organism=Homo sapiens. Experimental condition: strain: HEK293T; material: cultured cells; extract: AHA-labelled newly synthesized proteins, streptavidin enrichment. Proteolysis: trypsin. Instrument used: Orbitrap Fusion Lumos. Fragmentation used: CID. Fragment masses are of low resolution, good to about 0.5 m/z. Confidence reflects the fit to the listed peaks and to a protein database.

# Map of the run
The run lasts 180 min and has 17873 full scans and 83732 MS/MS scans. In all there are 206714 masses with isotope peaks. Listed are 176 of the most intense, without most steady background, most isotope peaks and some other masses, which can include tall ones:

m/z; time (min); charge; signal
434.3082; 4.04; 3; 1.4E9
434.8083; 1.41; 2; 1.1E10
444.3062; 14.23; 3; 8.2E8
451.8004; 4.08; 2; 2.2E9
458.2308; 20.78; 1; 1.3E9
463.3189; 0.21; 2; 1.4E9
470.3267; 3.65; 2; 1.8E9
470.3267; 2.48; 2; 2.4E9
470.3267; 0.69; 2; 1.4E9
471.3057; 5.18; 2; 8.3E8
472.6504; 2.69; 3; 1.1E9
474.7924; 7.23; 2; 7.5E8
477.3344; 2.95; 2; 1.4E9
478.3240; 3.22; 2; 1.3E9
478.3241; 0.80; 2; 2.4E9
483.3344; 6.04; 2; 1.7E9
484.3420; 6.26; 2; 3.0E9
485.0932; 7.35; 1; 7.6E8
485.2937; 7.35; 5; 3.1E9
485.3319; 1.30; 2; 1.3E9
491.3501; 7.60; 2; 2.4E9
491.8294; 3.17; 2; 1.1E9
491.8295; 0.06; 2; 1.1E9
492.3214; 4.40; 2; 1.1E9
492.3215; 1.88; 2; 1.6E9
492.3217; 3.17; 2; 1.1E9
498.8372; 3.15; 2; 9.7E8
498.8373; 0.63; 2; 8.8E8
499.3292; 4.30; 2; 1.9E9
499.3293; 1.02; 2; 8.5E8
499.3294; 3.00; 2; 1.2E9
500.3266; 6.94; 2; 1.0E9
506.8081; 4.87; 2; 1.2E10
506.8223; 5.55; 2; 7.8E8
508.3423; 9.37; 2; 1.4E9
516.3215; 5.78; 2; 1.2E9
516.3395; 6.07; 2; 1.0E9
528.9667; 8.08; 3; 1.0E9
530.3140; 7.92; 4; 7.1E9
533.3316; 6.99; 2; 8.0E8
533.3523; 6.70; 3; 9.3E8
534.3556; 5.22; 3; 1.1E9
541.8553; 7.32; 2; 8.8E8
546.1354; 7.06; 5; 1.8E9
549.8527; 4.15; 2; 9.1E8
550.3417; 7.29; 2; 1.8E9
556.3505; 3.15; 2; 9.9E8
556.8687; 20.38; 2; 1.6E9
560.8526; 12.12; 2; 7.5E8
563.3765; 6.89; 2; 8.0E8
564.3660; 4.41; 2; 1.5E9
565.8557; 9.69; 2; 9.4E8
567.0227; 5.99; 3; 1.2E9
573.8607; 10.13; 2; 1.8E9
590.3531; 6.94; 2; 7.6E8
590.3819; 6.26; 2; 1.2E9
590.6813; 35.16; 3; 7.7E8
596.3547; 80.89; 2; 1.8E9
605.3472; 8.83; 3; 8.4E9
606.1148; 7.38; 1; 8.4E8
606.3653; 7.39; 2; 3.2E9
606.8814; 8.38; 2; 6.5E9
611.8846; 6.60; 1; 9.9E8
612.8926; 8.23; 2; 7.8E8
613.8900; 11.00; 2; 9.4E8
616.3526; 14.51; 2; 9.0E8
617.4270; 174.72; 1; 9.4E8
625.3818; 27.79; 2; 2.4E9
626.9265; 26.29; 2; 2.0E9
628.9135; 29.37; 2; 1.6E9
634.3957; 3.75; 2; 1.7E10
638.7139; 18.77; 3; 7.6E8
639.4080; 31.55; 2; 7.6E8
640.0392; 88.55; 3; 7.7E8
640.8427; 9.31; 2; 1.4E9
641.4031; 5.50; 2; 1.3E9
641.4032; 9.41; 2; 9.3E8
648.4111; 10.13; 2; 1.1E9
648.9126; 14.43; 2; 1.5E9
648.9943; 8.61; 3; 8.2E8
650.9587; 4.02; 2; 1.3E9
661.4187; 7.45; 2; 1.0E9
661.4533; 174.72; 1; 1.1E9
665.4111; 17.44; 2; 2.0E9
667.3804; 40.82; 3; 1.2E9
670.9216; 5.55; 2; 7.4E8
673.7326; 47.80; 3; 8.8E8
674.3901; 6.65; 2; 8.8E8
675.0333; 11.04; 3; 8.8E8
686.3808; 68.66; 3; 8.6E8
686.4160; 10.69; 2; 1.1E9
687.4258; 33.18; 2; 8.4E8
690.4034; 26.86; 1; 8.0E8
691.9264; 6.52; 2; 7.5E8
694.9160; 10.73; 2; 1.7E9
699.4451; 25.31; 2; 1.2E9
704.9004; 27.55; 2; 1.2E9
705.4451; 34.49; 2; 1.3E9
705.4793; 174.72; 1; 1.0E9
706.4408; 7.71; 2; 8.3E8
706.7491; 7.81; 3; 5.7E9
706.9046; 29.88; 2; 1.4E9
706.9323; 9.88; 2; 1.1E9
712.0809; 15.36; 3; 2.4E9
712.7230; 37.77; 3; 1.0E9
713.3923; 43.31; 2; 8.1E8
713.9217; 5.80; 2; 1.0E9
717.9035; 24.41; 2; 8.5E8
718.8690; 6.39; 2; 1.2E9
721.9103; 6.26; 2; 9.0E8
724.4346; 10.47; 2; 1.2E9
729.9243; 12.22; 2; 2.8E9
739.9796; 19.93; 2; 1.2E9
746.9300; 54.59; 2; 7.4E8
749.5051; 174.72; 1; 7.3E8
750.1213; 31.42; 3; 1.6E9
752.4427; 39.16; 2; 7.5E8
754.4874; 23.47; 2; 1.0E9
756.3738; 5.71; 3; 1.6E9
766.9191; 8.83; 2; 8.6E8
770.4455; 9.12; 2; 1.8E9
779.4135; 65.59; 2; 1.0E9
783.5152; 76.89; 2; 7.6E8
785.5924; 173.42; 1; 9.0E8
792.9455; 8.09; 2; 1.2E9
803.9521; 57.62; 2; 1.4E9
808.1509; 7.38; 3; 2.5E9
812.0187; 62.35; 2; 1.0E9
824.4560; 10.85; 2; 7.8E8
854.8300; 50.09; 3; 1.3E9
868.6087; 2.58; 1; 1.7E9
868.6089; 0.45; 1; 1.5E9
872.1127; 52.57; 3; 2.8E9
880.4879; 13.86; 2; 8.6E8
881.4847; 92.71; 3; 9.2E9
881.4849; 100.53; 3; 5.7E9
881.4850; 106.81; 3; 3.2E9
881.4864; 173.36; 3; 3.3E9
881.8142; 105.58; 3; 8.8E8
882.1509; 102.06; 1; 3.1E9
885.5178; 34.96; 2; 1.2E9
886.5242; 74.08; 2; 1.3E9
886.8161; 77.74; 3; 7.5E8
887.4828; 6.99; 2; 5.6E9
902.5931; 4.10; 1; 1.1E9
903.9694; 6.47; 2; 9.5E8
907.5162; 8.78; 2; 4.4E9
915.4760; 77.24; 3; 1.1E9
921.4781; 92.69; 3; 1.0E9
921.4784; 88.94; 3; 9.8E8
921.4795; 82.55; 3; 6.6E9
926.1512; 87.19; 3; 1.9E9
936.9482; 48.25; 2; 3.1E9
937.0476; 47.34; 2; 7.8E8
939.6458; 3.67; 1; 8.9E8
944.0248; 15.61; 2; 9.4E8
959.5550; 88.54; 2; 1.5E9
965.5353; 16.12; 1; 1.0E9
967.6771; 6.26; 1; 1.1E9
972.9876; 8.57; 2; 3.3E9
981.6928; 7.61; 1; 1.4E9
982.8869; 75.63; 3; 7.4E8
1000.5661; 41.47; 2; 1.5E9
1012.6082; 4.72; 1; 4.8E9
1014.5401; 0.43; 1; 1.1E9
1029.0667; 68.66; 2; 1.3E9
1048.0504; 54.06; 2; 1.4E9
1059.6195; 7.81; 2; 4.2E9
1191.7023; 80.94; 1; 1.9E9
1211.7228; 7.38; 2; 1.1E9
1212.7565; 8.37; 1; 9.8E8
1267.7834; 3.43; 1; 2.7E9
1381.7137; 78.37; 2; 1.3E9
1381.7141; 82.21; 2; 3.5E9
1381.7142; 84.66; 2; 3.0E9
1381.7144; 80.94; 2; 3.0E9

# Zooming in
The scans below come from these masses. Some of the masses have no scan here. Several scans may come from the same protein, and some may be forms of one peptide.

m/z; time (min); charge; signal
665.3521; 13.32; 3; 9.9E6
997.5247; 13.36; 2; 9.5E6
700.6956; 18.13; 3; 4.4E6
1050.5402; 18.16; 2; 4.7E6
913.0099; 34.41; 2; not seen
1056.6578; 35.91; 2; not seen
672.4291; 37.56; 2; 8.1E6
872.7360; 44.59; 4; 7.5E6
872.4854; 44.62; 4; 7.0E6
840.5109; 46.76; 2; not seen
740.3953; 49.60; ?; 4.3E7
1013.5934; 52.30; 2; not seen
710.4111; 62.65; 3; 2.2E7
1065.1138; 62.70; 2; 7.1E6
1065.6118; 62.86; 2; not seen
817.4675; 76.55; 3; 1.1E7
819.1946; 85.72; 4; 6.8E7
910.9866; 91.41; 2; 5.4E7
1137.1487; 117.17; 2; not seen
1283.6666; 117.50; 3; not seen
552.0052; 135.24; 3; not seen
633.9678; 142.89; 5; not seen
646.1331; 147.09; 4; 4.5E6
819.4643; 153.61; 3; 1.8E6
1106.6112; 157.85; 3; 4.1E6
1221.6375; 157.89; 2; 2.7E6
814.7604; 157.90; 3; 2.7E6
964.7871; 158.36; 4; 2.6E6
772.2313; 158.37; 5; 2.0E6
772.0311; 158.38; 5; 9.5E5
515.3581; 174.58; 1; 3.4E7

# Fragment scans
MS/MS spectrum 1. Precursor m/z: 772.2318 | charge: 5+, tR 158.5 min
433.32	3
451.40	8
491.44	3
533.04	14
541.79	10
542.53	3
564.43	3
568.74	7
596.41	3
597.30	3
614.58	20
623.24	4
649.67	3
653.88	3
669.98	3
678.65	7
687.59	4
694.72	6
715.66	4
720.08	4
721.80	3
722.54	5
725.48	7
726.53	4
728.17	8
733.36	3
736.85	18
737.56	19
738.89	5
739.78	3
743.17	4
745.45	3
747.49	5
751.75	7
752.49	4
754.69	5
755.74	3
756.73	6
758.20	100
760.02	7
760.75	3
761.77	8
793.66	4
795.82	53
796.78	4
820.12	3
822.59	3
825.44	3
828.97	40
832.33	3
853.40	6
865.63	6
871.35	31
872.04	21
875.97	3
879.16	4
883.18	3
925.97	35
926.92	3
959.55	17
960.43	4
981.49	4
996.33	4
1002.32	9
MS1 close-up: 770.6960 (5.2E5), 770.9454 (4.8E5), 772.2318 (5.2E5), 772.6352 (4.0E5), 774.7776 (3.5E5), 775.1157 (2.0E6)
Interpreted peaks:
mz,ion
451.40,y1
541.79,b6++
596.41,b2
725.48,b3
726.53,b3 13C
758.20,y13+++
795.82,y14+++
828.97,y15+++
853.40,b4
871.35,y16+++
925.97,y17+++
959.55,y18+++
981.49,b5
1002.32,y19+++
Proposed sequence: (+304.21)-QYEQQTYQVIPEVIK(+304.21)NFIQYFHK(+304.21) with an M+1 precursor (prob. 0.95)
Protein: Eukaryotic translation initiation factor 3 subunit L (EIF3L, Q9Y262)

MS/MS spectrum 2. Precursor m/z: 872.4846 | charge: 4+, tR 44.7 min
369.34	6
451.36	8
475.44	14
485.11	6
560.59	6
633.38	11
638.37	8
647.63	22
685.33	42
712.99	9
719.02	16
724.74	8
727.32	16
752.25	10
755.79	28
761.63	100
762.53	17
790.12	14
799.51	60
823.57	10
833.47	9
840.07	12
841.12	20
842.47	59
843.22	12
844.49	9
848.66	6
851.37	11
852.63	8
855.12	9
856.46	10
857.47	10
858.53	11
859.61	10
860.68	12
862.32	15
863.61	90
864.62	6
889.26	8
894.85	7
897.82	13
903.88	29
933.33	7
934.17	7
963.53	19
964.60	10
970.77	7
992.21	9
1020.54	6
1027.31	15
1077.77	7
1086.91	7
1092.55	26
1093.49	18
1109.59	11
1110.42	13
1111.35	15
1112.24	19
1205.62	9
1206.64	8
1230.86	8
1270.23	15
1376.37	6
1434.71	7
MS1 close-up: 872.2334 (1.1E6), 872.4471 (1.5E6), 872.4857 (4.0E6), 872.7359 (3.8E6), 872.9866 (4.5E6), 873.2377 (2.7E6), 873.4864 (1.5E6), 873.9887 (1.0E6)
Interpreted peaks:
mz,ion
369.34,b1++
475.44,b3++
685.33,b10+++
719.02,b11+++
727.32,b5++
761.63,y7 or b12+++
799.51,b13+++
840.07,b7++
842.47,b14+++
844.49,y8-H2O
862.32,y8
963.53,y9
964.60,y9 13C
970.77,b9++
1020.54,b4
1027.31,b10++
1077.77,b11++
1092.55,y10
1093.49,y10 13C
1205.62,y11
1206.64,y11 13C
1434.71,y13
Proposed sequence: (+304.21)-K(+304.21)PDAK(+304.21)PENFITQIETTPTETASR (prob. 0.99)
Protein: Kinetochore-associated protein NSL1 homolog (NSL1, Q96IY1)

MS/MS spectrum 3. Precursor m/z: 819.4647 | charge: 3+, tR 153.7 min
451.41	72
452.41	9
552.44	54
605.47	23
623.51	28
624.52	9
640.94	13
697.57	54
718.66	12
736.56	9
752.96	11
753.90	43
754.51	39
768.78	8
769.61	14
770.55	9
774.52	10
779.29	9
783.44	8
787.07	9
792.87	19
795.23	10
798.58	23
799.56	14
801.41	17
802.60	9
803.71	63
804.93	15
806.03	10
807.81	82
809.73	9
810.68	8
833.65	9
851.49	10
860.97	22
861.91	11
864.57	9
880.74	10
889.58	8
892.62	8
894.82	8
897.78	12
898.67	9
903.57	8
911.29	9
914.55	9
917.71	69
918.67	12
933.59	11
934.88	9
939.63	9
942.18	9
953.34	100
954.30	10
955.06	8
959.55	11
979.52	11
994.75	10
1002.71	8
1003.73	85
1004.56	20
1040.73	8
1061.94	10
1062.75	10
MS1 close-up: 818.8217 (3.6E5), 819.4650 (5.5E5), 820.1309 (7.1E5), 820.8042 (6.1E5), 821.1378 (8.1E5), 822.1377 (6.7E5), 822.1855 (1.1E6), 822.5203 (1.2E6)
Interpreted peaks:
mz,ion
451.41,y1
452.41,y1 13C
552.44,y2
605.47,y3-H2O
623.51,y3
624.52,y3 13C
640.94,b8++
697.57,b9++
736.56,y4
753.90,b10++
803.71,b11++
851.49,y5
889.58,b5
917.71,b13++
953.34,b14++
1003.73,b15++
Proposed sequence: (+304.21)-VLEDQFDEIIVDIATK(+304.21) (prob. 0.90)
Protein: Kinetochore-associated protein NSL1 homolog (NSL1, Q96IY1)

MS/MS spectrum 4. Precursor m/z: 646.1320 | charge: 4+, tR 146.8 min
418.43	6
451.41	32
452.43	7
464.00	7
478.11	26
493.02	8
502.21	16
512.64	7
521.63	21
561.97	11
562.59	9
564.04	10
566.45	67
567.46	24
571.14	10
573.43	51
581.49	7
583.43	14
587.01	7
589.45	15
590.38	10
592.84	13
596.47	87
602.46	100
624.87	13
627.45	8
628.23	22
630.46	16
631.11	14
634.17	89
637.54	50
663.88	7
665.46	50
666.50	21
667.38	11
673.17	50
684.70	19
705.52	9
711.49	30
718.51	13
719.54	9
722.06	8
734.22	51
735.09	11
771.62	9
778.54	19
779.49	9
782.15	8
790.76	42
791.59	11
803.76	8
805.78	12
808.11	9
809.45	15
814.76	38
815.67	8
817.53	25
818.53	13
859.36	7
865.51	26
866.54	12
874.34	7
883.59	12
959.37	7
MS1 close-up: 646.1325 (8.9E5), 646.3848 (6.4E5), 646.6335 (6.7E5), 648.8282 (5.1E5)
Interpreted peaks:
mz,ion
418.43,b1
451.41,y1
452.43,y1 13C
566.45,y2
567.46,y2 13C
573.43,b12+++
627.45,b8++
665.46,y3
666.50,y3 13C
684.70,b9++
718.51,b3
734.22,b10++
778.54,y4
779.49,y4 13C
790.76,b11++
814.76,y12++
817.53,b4
818.53,b4 13C
865.51,y5
866.54,y5 13C
959.37,b14++
Proposed sequence: (+304.21)-IWNVHSVLNVLHSLVDK(+304.21) (prob. 0.99)
Protein: Eukaryotic translation initiation factor 3 subunit L (EIF3L, Q9Y262)

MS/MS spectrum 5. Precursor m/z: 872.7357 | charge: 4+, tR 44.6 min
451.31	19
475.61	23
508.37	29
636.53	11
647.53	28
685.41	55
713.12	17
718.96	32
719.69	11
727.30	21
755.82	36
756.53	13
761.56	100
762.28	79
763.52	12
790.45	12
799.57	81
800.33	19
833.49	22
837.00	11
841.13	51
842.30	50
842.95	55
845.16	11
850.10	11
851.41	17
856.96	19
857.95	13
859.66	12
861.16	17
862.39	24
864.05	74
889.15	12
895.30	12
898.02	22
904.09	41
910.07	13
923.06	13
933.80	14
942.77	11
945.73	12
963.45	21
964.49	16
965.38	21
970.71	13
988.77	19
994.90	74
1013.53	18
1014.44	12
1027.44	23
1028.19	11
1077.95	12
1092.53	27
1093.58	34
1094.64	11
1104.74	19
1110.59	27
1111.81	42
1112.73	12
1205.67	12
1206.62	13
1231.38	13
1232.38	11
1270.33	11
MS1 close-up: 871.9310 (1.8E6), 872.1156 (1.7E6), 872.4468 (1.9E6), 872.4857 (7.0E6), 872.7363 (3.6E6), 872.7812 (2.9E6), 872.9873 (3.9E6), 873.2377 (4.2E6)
Interpreted peaks:
mz,ion
718.96,b11+++
761.56,y7 or b12+++
799.57,b13+++
862.39,y8
963.45,y9
964.49,y9 13C
970.71,b9++
1077.95,b11++
1092.53,y10
1205.67,y11
Proposed sequence: (+304.21)-K(+304.21)PDAK(+304.21)PENFITQIETTPTETASR with an M+1 precursor (prob. 0.50); or (+304.21)-K(+304.21)PDAK(+304.21)PEN(+0.98)FITQIETTPTETASR (prob. 0.25); or (+304.21)-K(+304.21)PDAK(+304.21)PENFITQ(+0.98)IETTPTETASR (prob. 0.05)
Protein: Kinetochore-associated protein NSL1 homolog (NSL1, Q96IY1)

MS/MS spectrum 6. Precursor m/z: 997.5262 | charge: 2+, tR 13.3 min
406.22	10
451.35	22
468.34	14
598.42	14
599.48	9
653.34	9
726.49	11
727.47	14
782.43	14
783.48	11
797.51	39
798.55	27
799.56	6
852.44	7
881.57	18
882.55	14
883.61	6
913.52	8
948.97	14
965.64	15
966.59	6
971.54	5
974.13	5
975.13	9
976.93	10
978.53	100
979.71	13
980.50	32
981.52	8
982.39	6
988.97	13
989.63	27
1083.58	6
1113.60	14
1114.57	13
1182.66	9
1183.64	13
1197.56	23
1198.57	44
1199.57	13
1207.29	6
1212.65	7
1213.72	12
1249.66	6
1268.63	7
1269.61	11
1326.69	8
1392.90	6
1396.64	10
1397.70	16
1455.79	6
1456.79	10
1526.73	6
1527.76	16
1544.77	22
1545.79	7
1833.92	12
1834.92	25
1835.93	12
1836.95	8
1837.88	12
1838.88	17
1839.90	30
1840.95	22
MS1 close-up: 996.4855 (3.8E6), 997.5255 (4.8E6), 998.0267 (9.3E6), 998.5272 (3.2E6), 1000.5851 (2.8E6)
Interpreted peaks:
mz,ion
451.35,y1
468.34,b1
598.42,y2
653.34,b3
726.49,y4
782.43,b4
797.51,y5
881.57,b5
978.53,b6-NH3
979.71,b6-NH3 13C
1113.60,y8
1197.56,b8
1212.65,y9
1268.63,b9
1396.64,b11
1455.79,y11
Proposed sequence: (+304.21)-YANEVNSDAGAFK(+304.21) (prob. 0.99)
Protein: Signal recognition particle subunit SRP68 (SRP68, Q9UHB9)

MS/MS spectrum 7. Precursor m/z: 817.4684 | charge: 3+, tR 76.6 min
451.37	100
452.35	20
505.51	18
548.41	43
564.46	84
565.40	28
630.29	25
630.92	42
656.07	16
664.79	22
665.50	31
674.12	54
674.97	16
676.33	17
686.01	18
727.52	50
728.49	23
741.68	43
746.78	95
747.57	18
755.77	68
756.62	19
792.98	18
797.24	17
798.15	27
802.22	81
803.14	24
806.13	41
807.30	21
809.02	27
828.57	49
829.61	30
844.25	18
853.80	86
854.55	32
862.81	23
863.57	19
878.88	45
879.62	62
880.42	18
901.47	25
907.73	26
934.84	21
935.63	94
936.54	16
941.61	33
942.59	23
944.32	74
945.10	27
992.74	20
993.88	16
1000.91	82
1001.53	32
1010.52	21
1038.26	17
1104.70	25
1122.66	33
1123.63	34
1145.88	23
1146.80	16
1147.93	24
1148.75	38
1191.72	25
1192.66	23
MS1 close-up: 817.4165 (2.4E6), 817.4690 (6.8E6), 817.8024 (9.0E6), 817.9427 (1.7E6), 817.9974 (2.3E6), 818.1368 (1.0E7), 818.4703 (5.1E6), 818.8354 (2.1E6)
Interpreted peaks:
mz,ion
451.37,y1
452.35,y1 13C
564.46,y2
565.40,y2 13C
656.07,y8-H2O++
674.12,b9++
727.52,y3
728.49,y3 13C
755.77,b10++
828.57,y4
829.61,y4 13C
862.81,b12++
941.61,y5
942.59,y5 13C
944.32,b13++
1000.91,b14++
1104.70,y6
1122.66,b7
1191.72,y7
1192.66,y7 13C
Proposed sequence: (+304.21)-VSNLQYLHSYLTYIK(+304.21) (prob. 0.99)
Protein: Signal recognition particle subunit SRP68 (SRP68, Q9UHB9)

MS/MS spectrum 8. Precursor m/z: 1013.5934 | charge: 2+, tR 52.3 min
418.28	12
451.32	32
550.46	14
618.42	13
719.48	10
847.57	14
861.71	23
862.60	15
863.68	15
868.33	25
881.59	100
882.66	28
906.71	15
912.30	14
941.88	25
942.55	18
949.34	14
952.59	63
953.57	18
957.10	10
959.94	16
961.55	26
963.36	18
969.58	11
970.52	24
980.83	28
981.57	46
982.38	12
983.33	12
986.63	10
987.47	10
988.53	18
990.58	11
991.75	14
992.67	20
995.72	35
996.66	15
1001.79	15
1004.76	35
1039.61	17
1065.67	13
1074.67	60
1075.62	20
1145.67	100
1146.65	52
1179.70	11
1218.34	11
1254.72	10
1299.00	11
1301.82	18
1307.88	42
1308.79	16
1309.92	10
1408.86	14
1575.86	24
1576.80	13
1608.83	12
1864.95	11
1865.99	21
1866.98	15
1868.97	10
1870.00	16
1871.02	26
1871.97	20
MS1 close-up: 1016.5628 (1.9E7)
Interpreted peaks:
mz,ion
418.28,b1
451.32,y1
550.46,y2
618.42,b3
719.48,b4
847.57,b5
881.59,y5
882.66,y5 13C
952.59,y6
953.57,y6 13C
961.55,b6
1004.76,precursor-H2O++
1065.67,y7
1074.67,b7
1075.62,b7 13C
1145.67,b8
1146.65,b8 13C
1179.70,y8
1307.88,y9
1308.79,y9 13C
1408.86,y10
1575.86,b12
1576.80,b12 13C
1608.83,y12
Proposed sequence: (+304.21)-LAETQNIAPSFVK(+304.21) (prob. 0.99)
Protein: ATP-dependent zinc metalloprotease YME1L1 (YME1L1, Q96TA2)

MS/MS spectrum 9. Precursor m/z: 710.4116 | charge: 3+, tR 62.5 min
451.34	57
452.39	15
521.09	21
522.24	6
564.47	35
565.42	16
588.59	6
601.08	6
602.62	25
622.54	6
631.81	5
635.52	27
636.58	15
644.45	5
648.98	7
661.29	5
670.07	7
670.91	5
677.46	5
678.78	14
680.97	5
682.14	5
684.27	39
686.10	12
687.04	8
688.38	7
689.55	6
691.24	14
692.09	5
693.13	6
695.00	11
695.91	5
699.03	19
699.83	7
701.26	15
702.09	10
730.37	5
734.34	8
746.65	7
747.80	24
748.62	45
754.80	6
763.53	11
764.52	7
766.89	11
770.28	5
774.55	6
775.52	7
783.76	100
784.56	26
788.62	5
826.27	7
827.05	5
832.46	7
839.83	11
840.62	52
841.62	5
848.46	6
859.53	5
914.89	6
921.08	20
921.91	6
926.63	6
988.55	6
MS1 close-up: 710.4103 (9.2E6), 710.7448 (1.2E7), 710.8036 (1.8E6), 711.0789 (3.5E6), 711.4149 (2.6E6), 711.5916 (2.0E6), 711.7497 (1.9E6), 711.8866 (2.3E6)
Interpreted peaks:
mz,ion
451.34,y1
452.39,y1 13C
521.09,b7++
564.47,y2
565.42,y2 13C
602.62,b8++
635.52,y3
636.58,y3 13C
684.27,b9++
747.80,b10++
763.53,y4
783.76,b11++
839.83,b12++
926.63,y5
Proposed sequence: (+304.21)-LHSLLGDYYQAIK(+304.21) (prob. 0.99)
Protein: Eukaryotic translation initiation factor 3 subunit L (EIF3L, Q9Y262)

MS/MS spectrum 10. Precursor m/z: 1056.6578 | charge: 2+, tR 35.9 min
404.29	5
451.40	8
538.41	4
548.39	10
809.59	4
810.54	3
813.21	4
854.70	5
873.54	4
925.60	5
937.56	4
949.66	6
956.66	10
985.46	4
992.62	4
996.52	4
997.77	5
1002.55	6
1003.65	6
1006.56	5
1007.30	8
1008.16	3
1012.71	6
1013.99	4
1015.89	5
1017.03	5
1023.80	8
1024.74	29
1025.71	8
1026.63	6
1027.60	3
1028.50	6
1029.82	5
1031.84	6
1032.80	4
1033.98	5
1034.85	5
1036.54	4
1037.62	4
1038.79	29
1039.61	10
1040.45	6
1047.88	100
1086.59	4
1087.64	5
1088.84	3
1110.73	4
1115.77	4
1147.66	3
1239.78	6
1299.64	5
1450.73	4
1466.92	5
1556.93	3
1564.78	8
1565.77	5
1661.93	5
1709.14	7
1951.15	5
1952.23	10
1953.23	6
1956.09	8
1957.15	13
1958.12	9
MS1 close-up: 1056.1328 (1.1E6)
Interpreted peaks:
mz,ion
404.29,b1
451.40,y1
873.54,b5
985.46,b6-NH3
997.77,y3
1002.55,b6
1047.88,precursor-H2O++
1087.64,a7
1110.73,y4
1115.77,b7
1239.78,y5
1466.92,y7
1661.93,b9
1709.14,y9
Proposed sequence: (+304.21)-VLENIELNK(+304.21)K(+304.21) (prob. 0.99)
Protein: Eukaryotic translation initiation factor 3 subunit L (EIF3L, Q9Y262)

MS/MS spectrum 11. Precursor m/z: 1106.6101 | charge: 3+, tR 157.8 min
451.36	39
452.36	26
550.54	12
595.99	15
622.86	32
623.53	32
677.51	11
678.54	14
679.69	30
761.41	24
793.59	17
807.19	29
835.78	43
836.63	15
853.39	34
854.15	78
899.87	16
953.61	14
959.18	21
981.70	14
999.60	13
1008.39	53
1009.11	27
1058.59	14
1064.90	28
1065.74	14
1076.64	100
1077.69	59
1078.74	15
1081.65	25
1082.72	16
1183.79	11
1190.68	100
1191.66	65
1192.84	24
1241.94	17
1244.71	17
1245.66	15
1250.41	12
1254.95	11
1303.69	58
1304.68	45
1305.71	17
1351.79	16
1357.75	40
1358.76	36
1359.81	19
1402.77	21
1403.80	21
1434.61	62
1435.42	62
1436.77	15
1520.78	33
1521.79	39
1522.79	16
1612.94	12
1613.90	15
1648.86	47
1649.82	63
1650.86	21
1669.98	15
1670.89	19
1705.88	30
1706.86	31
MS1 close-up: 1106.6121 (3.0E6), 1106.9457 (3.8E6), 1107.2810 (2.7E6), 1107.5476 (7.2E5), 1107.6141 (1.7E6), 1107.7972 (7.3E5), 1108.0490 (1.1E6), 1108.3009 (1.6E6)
Interpreted peaks:
mz,ion
451.36,y1
595.99,y7++
677.51,b3
678.54,y3
793.59,y4
807.19,y11++
835.78,y12++
853.39,b11++
899.87,y13++
953.61,b5
1008.39,b14++
1058.59,y6-H2O
1064.90,b15++
1076.64,y6
1077.69,y6 13C
1081.65,b6
1082.72,b6 13C
1190.68,y7
1191.66,y7 13C
1244.71,b7
1245.66,b7 13C
1303.69,y8
1304.68,y8 13C
1357.75,b8
1358.76,b8 13C
1402.77,y9
1403.80,y9 13C
1434.61,b21++
1520.78,b9
1521.79,b9 13C
1612.94,y11
1613.90,y11 13C
1648.86,b10
1669.98,y12
1670.89,y12 13C
1705.88,b11
1706.86,b11 13C
Proposed sequence: (+304.21)-FPQYLQYLYQGPIVLNPWDQVK(+304.21) (prob. 0.99)
Protein: Alpha-S2-casein (CSN1S2, P02663, Bos taurus), a common contaminant

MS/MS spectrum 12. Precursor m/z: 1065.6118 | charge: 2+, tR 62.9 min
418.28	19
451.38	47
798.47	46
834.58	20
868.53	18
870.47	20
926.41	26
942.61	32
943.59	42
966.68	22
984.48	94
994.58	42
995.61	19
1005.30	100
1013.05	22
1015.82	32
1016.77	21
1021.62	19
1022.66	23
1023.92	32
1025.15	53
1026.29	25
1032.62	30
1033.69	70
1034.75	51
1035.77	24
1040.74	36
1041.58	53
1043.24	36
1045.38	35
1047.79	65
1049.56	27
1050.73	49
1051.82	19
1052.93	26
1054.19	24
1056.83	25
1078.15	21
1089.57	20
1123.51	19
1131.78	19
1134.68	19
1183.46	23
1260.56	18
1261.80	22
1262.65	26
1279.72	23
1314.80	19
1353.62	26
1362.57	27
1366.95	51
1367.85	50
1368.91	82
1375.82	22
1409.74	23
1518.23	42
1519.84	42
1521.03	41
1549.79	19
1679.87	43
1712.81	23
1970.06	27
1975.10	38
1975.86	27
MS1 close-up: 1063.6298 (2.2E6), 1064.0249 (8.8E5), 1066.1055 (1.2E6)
Interpreted peaks: none made
Proposed sequence: none found

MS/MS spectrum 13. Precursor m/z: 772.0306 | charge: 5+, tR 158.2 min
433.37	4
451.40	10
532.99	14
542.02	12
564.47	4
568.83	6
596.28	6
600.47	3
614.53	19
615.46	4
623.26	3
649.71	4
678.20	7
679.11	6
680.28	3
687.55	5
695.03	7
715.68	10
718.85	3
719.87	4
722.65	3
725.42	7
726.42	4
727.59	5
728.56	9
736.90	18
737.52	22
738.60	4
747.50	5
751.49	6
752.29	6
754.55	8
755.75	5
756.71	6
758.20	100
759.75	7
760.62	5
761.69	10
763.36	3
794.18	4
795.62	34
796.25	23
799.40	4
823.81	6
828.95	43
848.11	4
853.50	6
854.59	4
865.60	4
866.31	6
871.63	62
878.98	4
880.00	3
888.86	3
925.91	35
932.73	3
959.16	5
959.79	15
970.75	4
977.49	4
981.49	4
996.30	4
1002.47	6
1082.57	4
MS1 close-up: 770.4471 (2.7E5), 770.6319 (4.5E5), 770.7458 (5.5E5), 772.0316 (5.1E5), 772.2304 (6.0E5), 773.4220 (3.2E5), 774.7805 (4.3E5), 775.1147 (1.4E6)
Interpreted peaks:
mz,ion
451.40,y1
542.02,b6++
596.28,b2
725.42,b3
726.42,b3 13C
736.90,b9++
758.20,y13+++
795.62,y14+++
828.95,y15+++
853.50,b4
854.59,b4 13C
871.63,y16+++
925.91,y17+++
981.49,b5
1082.57,b6
Proposed sequence: (+304.21)-QYEQQTYQVIPEVIK(+304.21)NFIQYFHK(+304.21) (prob. 0.99)
Protein: Eukaryotic translation initiation factor 3 subunit L (EIF3L, Q9Y262)

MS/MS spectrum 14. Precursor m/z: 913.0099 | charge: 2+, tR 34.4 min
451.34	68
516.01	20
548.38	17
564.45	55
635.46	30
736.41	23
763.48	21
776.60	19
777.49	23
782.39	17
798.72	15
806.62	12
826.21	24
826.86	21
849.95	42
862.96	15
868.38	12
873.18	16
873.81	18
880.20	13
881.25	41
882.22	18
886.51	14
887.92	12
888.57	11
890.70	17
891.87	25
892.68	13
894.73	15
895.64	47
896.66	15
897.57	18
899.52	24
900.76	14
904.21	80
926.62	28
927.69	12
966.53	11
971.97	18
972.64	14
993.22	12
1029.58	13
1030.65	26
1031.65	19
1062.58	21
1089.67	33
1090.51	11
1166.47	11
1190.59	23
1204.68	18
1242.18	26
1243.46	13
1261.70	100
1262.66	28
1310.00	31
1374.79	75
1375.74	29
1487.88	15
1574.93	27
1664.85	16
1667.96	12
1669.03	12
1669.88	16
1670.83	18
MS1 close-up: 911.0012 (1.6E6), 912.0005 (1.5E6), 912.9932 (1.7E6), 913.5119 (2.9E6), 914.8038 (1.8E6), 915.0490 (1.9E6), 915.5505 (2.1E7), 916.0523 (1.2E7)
Relative to scan 9, this peptide measures about 304.21 Da lighter. The peaks in common include scan 9's y2, y3, y4 and y5.
Interpreted peaks:
mz,ion
451.34,y1 or b4
564.45,y2
635.46,y3
736.41,b7
763.48,y4
899.52,b8
904.21,precursor-H2O++
926.62,y5
927.69,y5 13C
1062.58,b9
1089.67,y6
1090.51,y6 13C
1190.59,b10
1204.68,y7
1261.70,y8
1262.66,y8 13C
1374.79,y9
1375.74,y9 13C
1487.88,y10
1574.93,y11
Proposed sequence: LHSLLGDYYQAIK(+304.21) (prob. 0.99)
Protein: Eukaryotic translation initiation factor 3 subunit L (EIF3L, Q9Y262)

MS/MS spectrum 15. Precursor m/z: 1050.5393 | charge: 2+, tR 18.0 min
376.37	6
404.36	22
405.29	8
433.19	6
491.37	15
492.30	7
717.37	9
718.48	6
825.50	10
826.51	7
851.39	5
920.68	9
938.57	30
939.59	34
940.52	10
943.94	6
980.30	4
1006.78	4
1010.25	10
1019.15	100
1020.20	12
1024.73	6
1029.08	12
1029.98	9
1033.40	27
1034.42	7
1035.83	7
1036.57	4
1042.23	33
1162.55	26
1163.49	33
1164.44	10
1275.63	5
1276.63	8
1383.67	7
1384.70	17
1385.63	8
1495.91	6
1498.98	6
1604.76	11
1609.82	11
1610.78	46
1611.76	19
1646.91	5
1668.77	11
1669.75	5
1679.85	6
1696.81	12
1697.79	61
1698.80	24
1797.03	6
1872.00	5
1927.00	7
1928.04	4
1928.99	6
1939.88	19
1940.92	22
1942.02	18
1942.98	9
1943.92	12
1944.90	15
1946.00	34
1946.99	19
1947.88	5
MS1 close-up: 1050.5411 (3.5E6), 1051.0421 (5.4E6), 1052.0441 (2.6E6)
Interpreted peaks:
mz,ion
376.37,a1
404.36,b1
405.29,b1 13C
491.37,b2
717.37,b4
825.50,y7
826.51,y7 13C
938.57,y8
1036.57,y9-NH3
1162.55,b8
1275.63,b9
1383.67,y12
1609.82,y14
1646.91,b13-NH3
1679.85,y15-NH3
1696.81,y15
Proposed sequence: (+304.21)-VSPESNEDISTTVVYR (prob. 0.90)
Protein: Isoform 3 of Glutaminase kidney isoform, mitochondrial (GLS, O94925-3)

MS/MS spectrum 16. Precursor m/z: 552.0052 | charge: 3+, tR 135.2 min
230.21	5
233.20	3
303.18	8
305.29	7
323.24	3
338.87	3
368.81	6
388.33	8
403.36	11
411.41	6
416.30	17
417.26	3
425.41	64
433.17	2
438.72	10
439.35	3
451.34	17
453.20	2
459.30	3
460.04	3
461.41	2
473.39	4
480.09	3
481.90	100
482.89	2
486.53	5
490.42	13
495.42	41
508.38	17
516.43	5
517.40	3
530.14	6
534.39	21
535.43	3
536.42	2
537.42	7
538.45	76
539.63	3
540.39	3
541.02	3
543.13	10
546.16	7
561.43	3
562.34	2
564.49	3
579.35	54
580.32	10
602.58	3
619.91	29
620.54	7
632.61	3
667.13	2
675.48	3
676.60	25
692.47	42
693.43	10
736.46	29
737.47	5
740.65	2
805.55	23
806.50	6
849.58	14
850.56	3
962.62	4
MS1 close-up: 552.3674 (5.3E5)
Interpreted peaks:
mz,ion
303.18,y2
403.36,y6++
416.30,y3
417.26,y3 13C
425.41,b5++
481.90,b6++
534.39,b2-NH3
535.43,b2-NH3 13C
538.45,b7++
579.35,y4
580.32,y4 13C
619.91,b8++
676.60,b9++
692.47,y5
693.43,y5 13C
736.46,b4
737.47,b4 13C
805.55,y6
806.50,y6 13C
849.58,b5
850.56,b5 13C
962.62,b6
Proposed sequence: (+304.21)-VFANILLYIQR (prob. 0.99)
Protein: Eukaryotic translation initiation factor 3 subunit L (EIF3L, Q9Y262)

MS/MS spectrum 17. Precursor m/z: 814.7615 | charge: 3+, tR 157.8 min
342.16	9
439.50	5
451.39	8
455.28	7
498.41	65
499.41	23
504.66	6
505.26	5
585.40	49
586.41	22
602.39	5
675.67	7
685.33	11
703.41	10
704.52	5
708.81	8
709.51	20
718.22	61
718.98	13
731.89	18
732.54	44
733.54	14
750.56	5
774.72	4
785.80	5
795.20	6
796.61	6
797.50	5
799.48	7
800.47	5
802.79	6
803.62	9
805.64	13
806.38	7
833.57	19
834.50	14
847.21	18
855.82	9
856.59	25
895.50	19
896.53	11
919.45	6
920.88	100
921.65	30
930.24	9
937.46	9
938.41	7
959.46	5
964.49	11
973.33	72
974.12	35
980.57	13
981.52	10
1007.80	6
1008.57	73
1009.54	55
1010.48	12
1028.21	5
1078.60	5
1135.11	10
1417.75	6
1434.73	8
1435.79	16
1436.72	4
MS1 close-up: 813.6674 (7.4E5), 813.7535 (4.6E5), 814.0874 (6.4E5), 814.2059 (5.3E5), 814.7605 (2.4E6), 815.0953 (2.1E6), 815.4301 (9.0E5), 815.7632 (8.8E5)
Interpreted peaks:
mz,ion
498.41,y4
499.41,y4 13C
585.40,y5
586.41,y5 13C
709.51,b4
718.22,y12++
731.89,b10++
732.54,y6
733.54,y6 13C
774.72,y13++
796.61,b11-H2O++
805.64,b11++
833.57,y7
847.21,b12-H2O++
855.82,b12++
895.50,b5
896.53,b5 13C
973.33,b14++
980.57,y8
981.52,y8 13C
1008.57,b6
1009.54,b6 13C
1434.73,y12
Proposed sequence: (+304.21)-MGESWIPEDLFTFSPILR (prob. 0.90)
Protein: Heme A synthase COX15 (COX15, Q7KZN9)

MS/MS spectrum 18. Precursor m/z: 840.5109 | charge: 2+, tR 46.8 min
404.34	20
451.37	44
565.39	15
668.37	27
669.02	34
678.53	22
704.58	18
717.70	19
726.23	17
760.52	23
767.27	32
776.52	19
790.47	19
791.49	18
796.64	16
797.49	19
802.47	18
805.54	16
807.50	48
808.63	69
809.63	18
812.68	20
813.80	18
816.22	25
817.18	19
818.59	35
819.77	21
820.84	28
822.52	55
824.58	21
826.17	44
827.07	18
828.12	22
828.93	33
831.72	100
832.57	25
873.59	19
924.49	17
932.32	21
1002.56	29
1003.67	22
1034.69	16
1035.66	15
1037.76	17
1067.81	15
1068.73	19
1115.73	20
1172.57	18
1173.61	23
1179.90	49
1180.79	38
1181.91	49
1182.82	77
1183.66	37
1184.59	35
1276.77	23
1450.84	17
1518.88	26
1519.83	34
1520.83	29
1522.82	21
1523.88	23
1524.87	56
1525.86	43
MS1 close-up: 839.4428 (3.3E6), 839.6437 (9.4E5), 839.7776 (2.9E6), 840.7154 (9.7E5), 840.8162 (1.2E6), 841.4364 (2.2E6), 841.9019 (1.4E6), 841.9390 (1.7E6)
Relative to scan 10, this peptide measures about 432.29 Da lighter. Shared peaks include that scan's b1, b5, b6, b7 and y1. Shifted by that mass: that scan's y3 to 565.39 (y2 here), y4 to 678.53 (y3 here), y5 to 807.50 (y4 here), y7 to 1034.69 (y6 here), y9 to 1276.77 (y8 here).
Interpreted peaks:
mz,ion
404.34,b1
451.37,y1
565.39,y2
678.53,y3
760.52,b4
790.47,y4-NH3
807.50,y4
831.72,precursor-H2O++
873.59,b5
1002.56,b6
1003.67,b6 13C
1034.69,y6
1115.73,b7
1276.77,y8
Proposed sequence: (+304.21)-VLENIELNK(+304.21) (prob. 0.99)
Protein: Eukaryotic translation initiation factor 3 subunit L (EIF3L, Q9Y262)

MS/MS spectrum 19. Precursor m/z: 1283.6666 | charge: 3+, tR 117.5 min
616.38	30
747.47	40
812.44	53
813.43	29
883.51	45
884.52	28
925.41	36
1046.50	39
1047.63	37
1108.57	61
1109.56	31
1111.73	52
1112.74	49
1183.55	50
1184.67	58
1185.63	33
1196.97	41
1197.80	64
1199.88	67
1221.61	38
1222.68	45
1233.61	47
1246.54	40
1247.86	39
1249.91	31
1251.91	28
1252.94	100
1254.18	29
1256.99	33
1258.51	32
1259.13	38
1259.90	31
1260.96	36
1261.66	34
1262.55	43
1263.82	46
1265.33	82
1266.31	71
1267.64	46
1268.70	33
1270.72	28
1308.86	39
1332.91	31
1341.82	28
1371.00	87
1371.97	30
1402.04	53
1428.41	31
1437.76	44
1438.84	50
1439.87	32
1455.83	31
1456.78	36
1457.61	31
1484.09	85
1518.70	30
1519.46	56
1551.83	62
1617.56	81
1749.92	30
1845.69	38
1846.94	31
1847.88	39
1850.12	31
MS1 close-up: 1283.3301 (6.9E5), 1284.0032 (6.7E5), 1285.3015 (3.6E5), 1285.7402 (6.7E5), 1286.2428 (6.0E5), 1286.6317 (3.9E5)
Interpreted peaks:
mz,ion
925.41,b14++
1263.82,b20++
1437.76,y10
1456.78,b23++
Proposed sequence: (+304.21)-SGLNLQSQFN(+0.98)LENVTVFNTNEQESTLGQK(+304.21) (prob. 0.10); or (+304.21)-SGLN(+0.98)LQSQFNLENVTVFNTNEQESTLGQK(+304.21) (prob. 0.05); or (+304.21)-SGLNLQSQFNLEN(+0.98)VTVFNTNEQESTLGQK(+304.21) (prob. 0.05); or (+304.21)-SGLNLQSQFNLENVTVFNTN(+0.98)EQESTLGQK(+304.21) (prob. 0.05)
Positional isomers that this scan does not fully resolve.
Protein: THO complex subunit 1 (THOC1, Q96FV9), if the peptide is right

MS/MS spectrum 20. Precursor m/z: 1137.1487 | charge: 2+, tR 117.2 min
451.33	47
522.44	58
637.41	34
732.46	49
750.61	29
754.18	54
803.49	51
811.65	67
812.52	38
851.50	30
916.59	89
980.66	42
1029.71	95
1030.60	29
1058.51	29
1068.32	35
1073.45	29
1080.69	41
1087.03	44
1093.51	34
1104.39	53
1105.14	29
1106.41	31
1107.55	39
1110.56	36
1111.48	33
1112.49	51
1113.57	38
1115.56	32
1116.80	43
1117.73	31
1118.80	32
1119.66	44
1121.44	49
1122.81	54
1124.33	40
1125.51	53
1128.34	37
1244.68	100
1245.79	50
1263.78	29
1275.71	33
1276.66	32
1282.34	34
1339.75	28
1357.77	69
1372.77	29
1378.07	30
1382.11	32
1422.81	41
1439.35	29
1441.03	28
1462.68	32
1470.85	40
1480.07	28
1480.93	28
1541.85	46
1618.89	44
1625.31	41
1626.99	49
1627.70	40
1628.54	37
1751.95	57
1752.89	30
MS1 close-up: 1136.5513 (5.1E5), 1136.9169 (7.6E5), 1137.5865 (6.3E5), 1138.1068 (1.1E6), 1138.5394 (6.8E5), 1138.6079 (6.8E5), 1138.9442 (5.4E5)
Interpreted peaks:
mz,ion
451.33,y1
522.44,y2
637.41,y3
732.46,b4
750.61,y4
803.49,b5
851.50,y5
916.59,b6
980.66,y6
1029.71,b7
1030.60,b7 13C
1128.34,precursor-H2O++
1244.68,y8
1245.79,y8 13C
1275.71,b9-H2O
1276.66,b9-H2O 13C
1339.75,y9-H2O
1357.77,y9
1422.81,b10
1470.85,y10
1541.85,y11
1618.89,b12-H2O
1751.95,b13
1752.89,b13 13C
Proposed sequence: (+304.21)-NLAEALLTYETLDAK(+304.21) (prob. 0.99)
Protein: ATP-dependent zinc metalloprotease YME1L1 (YME1L1, Q96TA2)

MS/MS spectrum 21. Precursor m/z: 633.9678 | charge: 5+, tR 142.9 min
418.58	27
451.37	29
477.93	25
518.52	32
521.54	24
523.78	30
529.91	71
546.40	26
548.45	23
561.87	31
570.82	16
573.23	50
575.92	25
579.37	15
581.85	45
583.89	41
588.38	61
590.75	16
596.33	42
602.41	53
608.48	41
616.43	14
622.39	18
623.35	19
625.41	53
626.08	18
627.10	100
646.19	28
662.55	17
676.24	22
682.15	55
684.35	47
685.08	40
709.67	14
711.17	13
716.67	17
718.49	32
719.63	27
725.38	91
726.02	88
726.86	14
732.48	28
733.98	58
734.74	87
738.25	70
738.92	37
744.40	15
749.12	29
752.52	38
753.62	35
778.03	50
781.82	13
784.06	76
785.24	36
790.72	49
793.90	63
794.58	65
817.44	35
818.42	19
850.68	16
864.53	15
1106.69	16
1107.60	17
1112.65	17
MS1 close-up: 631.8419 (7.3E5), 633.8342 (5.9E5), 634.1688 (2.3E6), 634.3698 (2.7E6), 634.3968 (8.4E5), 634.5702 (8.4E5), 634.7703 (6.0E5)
Relative to scan 4, this peptide measures about 584.30 Da heavier. Shared peaks include that scan's b3, b4, b9++, b10++, b11++ and b12+++. Moved by the same mass, divided by the ion's charge: scan 4's y12++ to 1106.69 (y17++ here).
Interpreted peaks:
mz,ion
477.93,b5++
521.54,b6++
529.91,y11+++
570.82,b7++
573.23,b12+++
575.92,y7++
676.24,y15+++
684.35,b9++
718.49,b3
733.98,b10++
738.25,y17+++
784.06,y18+++
790.72,b11++
793.90,y11++
817.44,b4
818.42,b4 13C
1106.69,y17++
1112.65,a7
Proposed sequence: (+304.21)-IWNVHSVLNVLHSLVDK(+304.21)SNINR (prob. 0.99)
Protein: Eukaryotic translation initiation factor 3 subunit L (EIF3L, Q9Y262)

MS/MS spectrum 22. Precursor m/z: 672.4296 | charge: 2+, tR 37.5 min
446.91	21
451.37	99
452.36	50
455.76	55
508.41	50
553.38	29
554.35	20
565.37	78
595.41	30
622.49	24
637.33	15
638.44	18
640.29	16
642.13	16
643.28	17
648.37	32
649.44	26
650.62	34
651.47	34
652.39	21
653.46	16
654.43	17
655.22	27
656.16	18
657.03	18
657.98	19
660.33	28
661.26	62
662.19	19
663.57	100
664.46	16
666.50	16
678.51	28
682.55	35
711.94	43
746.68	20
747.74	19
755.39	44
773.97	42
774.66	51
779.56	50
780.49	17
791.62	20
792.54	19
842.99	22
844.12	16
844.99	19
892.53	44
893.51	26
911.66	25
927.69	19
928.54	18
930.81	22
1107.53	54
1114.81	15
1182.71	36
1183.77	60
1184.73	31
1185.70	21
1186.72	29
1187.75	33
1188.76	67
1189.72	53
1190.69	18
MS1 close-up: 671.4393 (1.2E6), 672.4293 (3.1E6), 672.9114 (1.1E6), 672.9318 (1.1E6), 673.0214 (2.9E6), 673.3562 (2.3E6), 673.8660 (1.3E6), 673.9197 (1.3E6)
Interpreted peaks:
mz,ion
446.91,y6++
451.37,y1
508.41,y2
553.38,b2
565.37,y3
638.44,a3
648.37,b3-H2O
663.57,precursor-H2O++
666.50,b3
678.51,y4
779.56,b4
780.49,b4 13C
791.62,y5
892.53,y6
Proposed sequence: (+304.21)-FTILGGK(+304.21) (prob. 0.99)
Protein: ATP-dependent zinc metalloprotease YME1L1 (YME1L1, Q96TA2)

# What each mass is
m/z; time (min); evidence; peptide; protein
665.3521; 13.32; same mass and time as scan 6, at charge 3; (+304.21)-YANEVNSDAGAFK(+304.21); SRP68
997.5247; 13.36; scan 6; (+304.21)-YANEVNSDAGAFK(+304.21); SRP68
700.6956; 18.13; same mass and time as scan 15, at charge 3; (+304.21)-VSPESNEDISTTVVYR; GLS
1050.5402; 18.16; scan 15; (+304.21)-VSPESNEDISTTVVYR; GLS
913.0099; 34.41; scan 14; LHSLLGDYYQAIK(+304.21); EIF3L
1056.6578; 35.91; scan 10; (+304.21)-VLENIELNK(+304.21)K(+304.21); EIF3L
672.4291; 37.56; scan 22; (+304.21)-FTILGGK(+304.21); YME1L1
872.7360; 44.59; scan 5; (+304.21)-K(+304.21)PDAK(+304.21)PENFITQIETTPTETASR with an M+1 precursor (modification uncertain); NSL1
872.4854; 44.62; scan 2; (+304.21)-K(+304.21)PDAK(+304.21)PENFITQIETTPTETASR; NSL1
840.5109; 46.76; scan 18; (+304.21)-VLENIELNK(+304.21); EIF3L
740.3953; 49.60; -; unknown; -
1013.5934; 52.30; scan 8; (+304.21)-LAETQNIAPSFVK(+304.21); YME1L1
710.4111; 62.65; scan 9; (+304.21)-LHSLLGDYYQAIK(+304.21); EIF3L
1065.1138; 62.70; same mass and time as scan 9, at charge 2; (+304.21)-LHSLLGDYYQAIK(+304.21); EIF3L
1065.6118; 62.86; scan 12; unknown; -
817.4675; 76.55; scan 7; (+304.21)-VSNLQYLHSYLTYIK(+304.21); SRP68
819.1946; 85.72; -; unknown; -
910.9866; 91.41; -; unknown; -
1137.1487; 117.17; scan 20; (+304.21)-NLAEALLTYETLDAK(+304.21); YME1L1
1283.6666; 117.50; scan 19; (+304.21)-SGLNLQSQFN(+0.98)LENVTVFNTNEQESTLGQK(+304.21) (only a guess); THOC1, if the peptide is right
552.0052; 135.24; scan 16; (+304.21)-VFANILLYIQR; EIF3L
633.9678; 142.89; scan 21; (+304.21)-IWNVHSVLNVLHSLVDK(+304.21)SNINR; EIF3L
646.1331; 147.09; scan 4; (+304.21)-IWNVHSVLNVLHSLVDK(+304.21); EIF3L
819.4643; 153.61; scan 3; (+304.21)-VLEDQFDEIIVDIATK(+304.21); NSL1
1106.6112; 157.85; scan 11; (+304.21)-FPQYLQYLYQGPIVLNPWDQVK(+304.21); CSN1S2 of Bos taurus, a contaminant
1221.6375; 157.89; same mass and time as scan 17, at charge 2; (+304.21)-MGESWIPEDLFTFSPILR; COX15
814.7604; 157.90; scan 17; (+304.21)-MGESWIPEDLFTFSPILR; COX15
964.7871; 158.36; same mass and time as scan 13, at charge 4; (+304.21)-QYEQQTYQVIPEVIK(+304.21)NFIQYFHK(+304.21); EIF3L
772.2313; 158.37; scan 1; (+304.21)-QYEQQTYQVIPEVIK(+304.21)NFIQYFHK(+304.21) with an M+1 precursor; EIF3L
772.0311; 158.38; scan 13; (+304.21)-QYEQQTYQVIPEVIK(+304.21)NFIQYFHK(+304.21); EIF3L
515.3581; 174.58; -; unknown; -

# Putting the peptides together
- Scans 1, 4, 9, 10, 13, 14, 16, 18 and 21: 7 peptides of Eukaryotic translation initiation factor 3 subunit L (EIF3L, Q9Y262). These scans cover residues 39-61, 221-242, 280-302 and 335-345 of its 564 residues.
- Scans 2, 3 and 5: 2 peptides of Kinetochore-associated protein NSL1 homolog (NSL1, Q96IY1). These scans cover residues 110-125 and 227-249 of its 281 residues.
- Scans 6 and 7: 2 peptides of Signal recognition particle subunit SRP68 (SRP68, Q9UHB9). These scans cover residues 373-387 and 492-504 of its 627 residues.
- Scans 8, 20 and 22: 3 peptides of ATP-dependent zinc metalloprotease YME1L1 (YME1L1, Q96TA2). These scans cover residues 225-237, 364-370 and 745-759 of its 773 residues.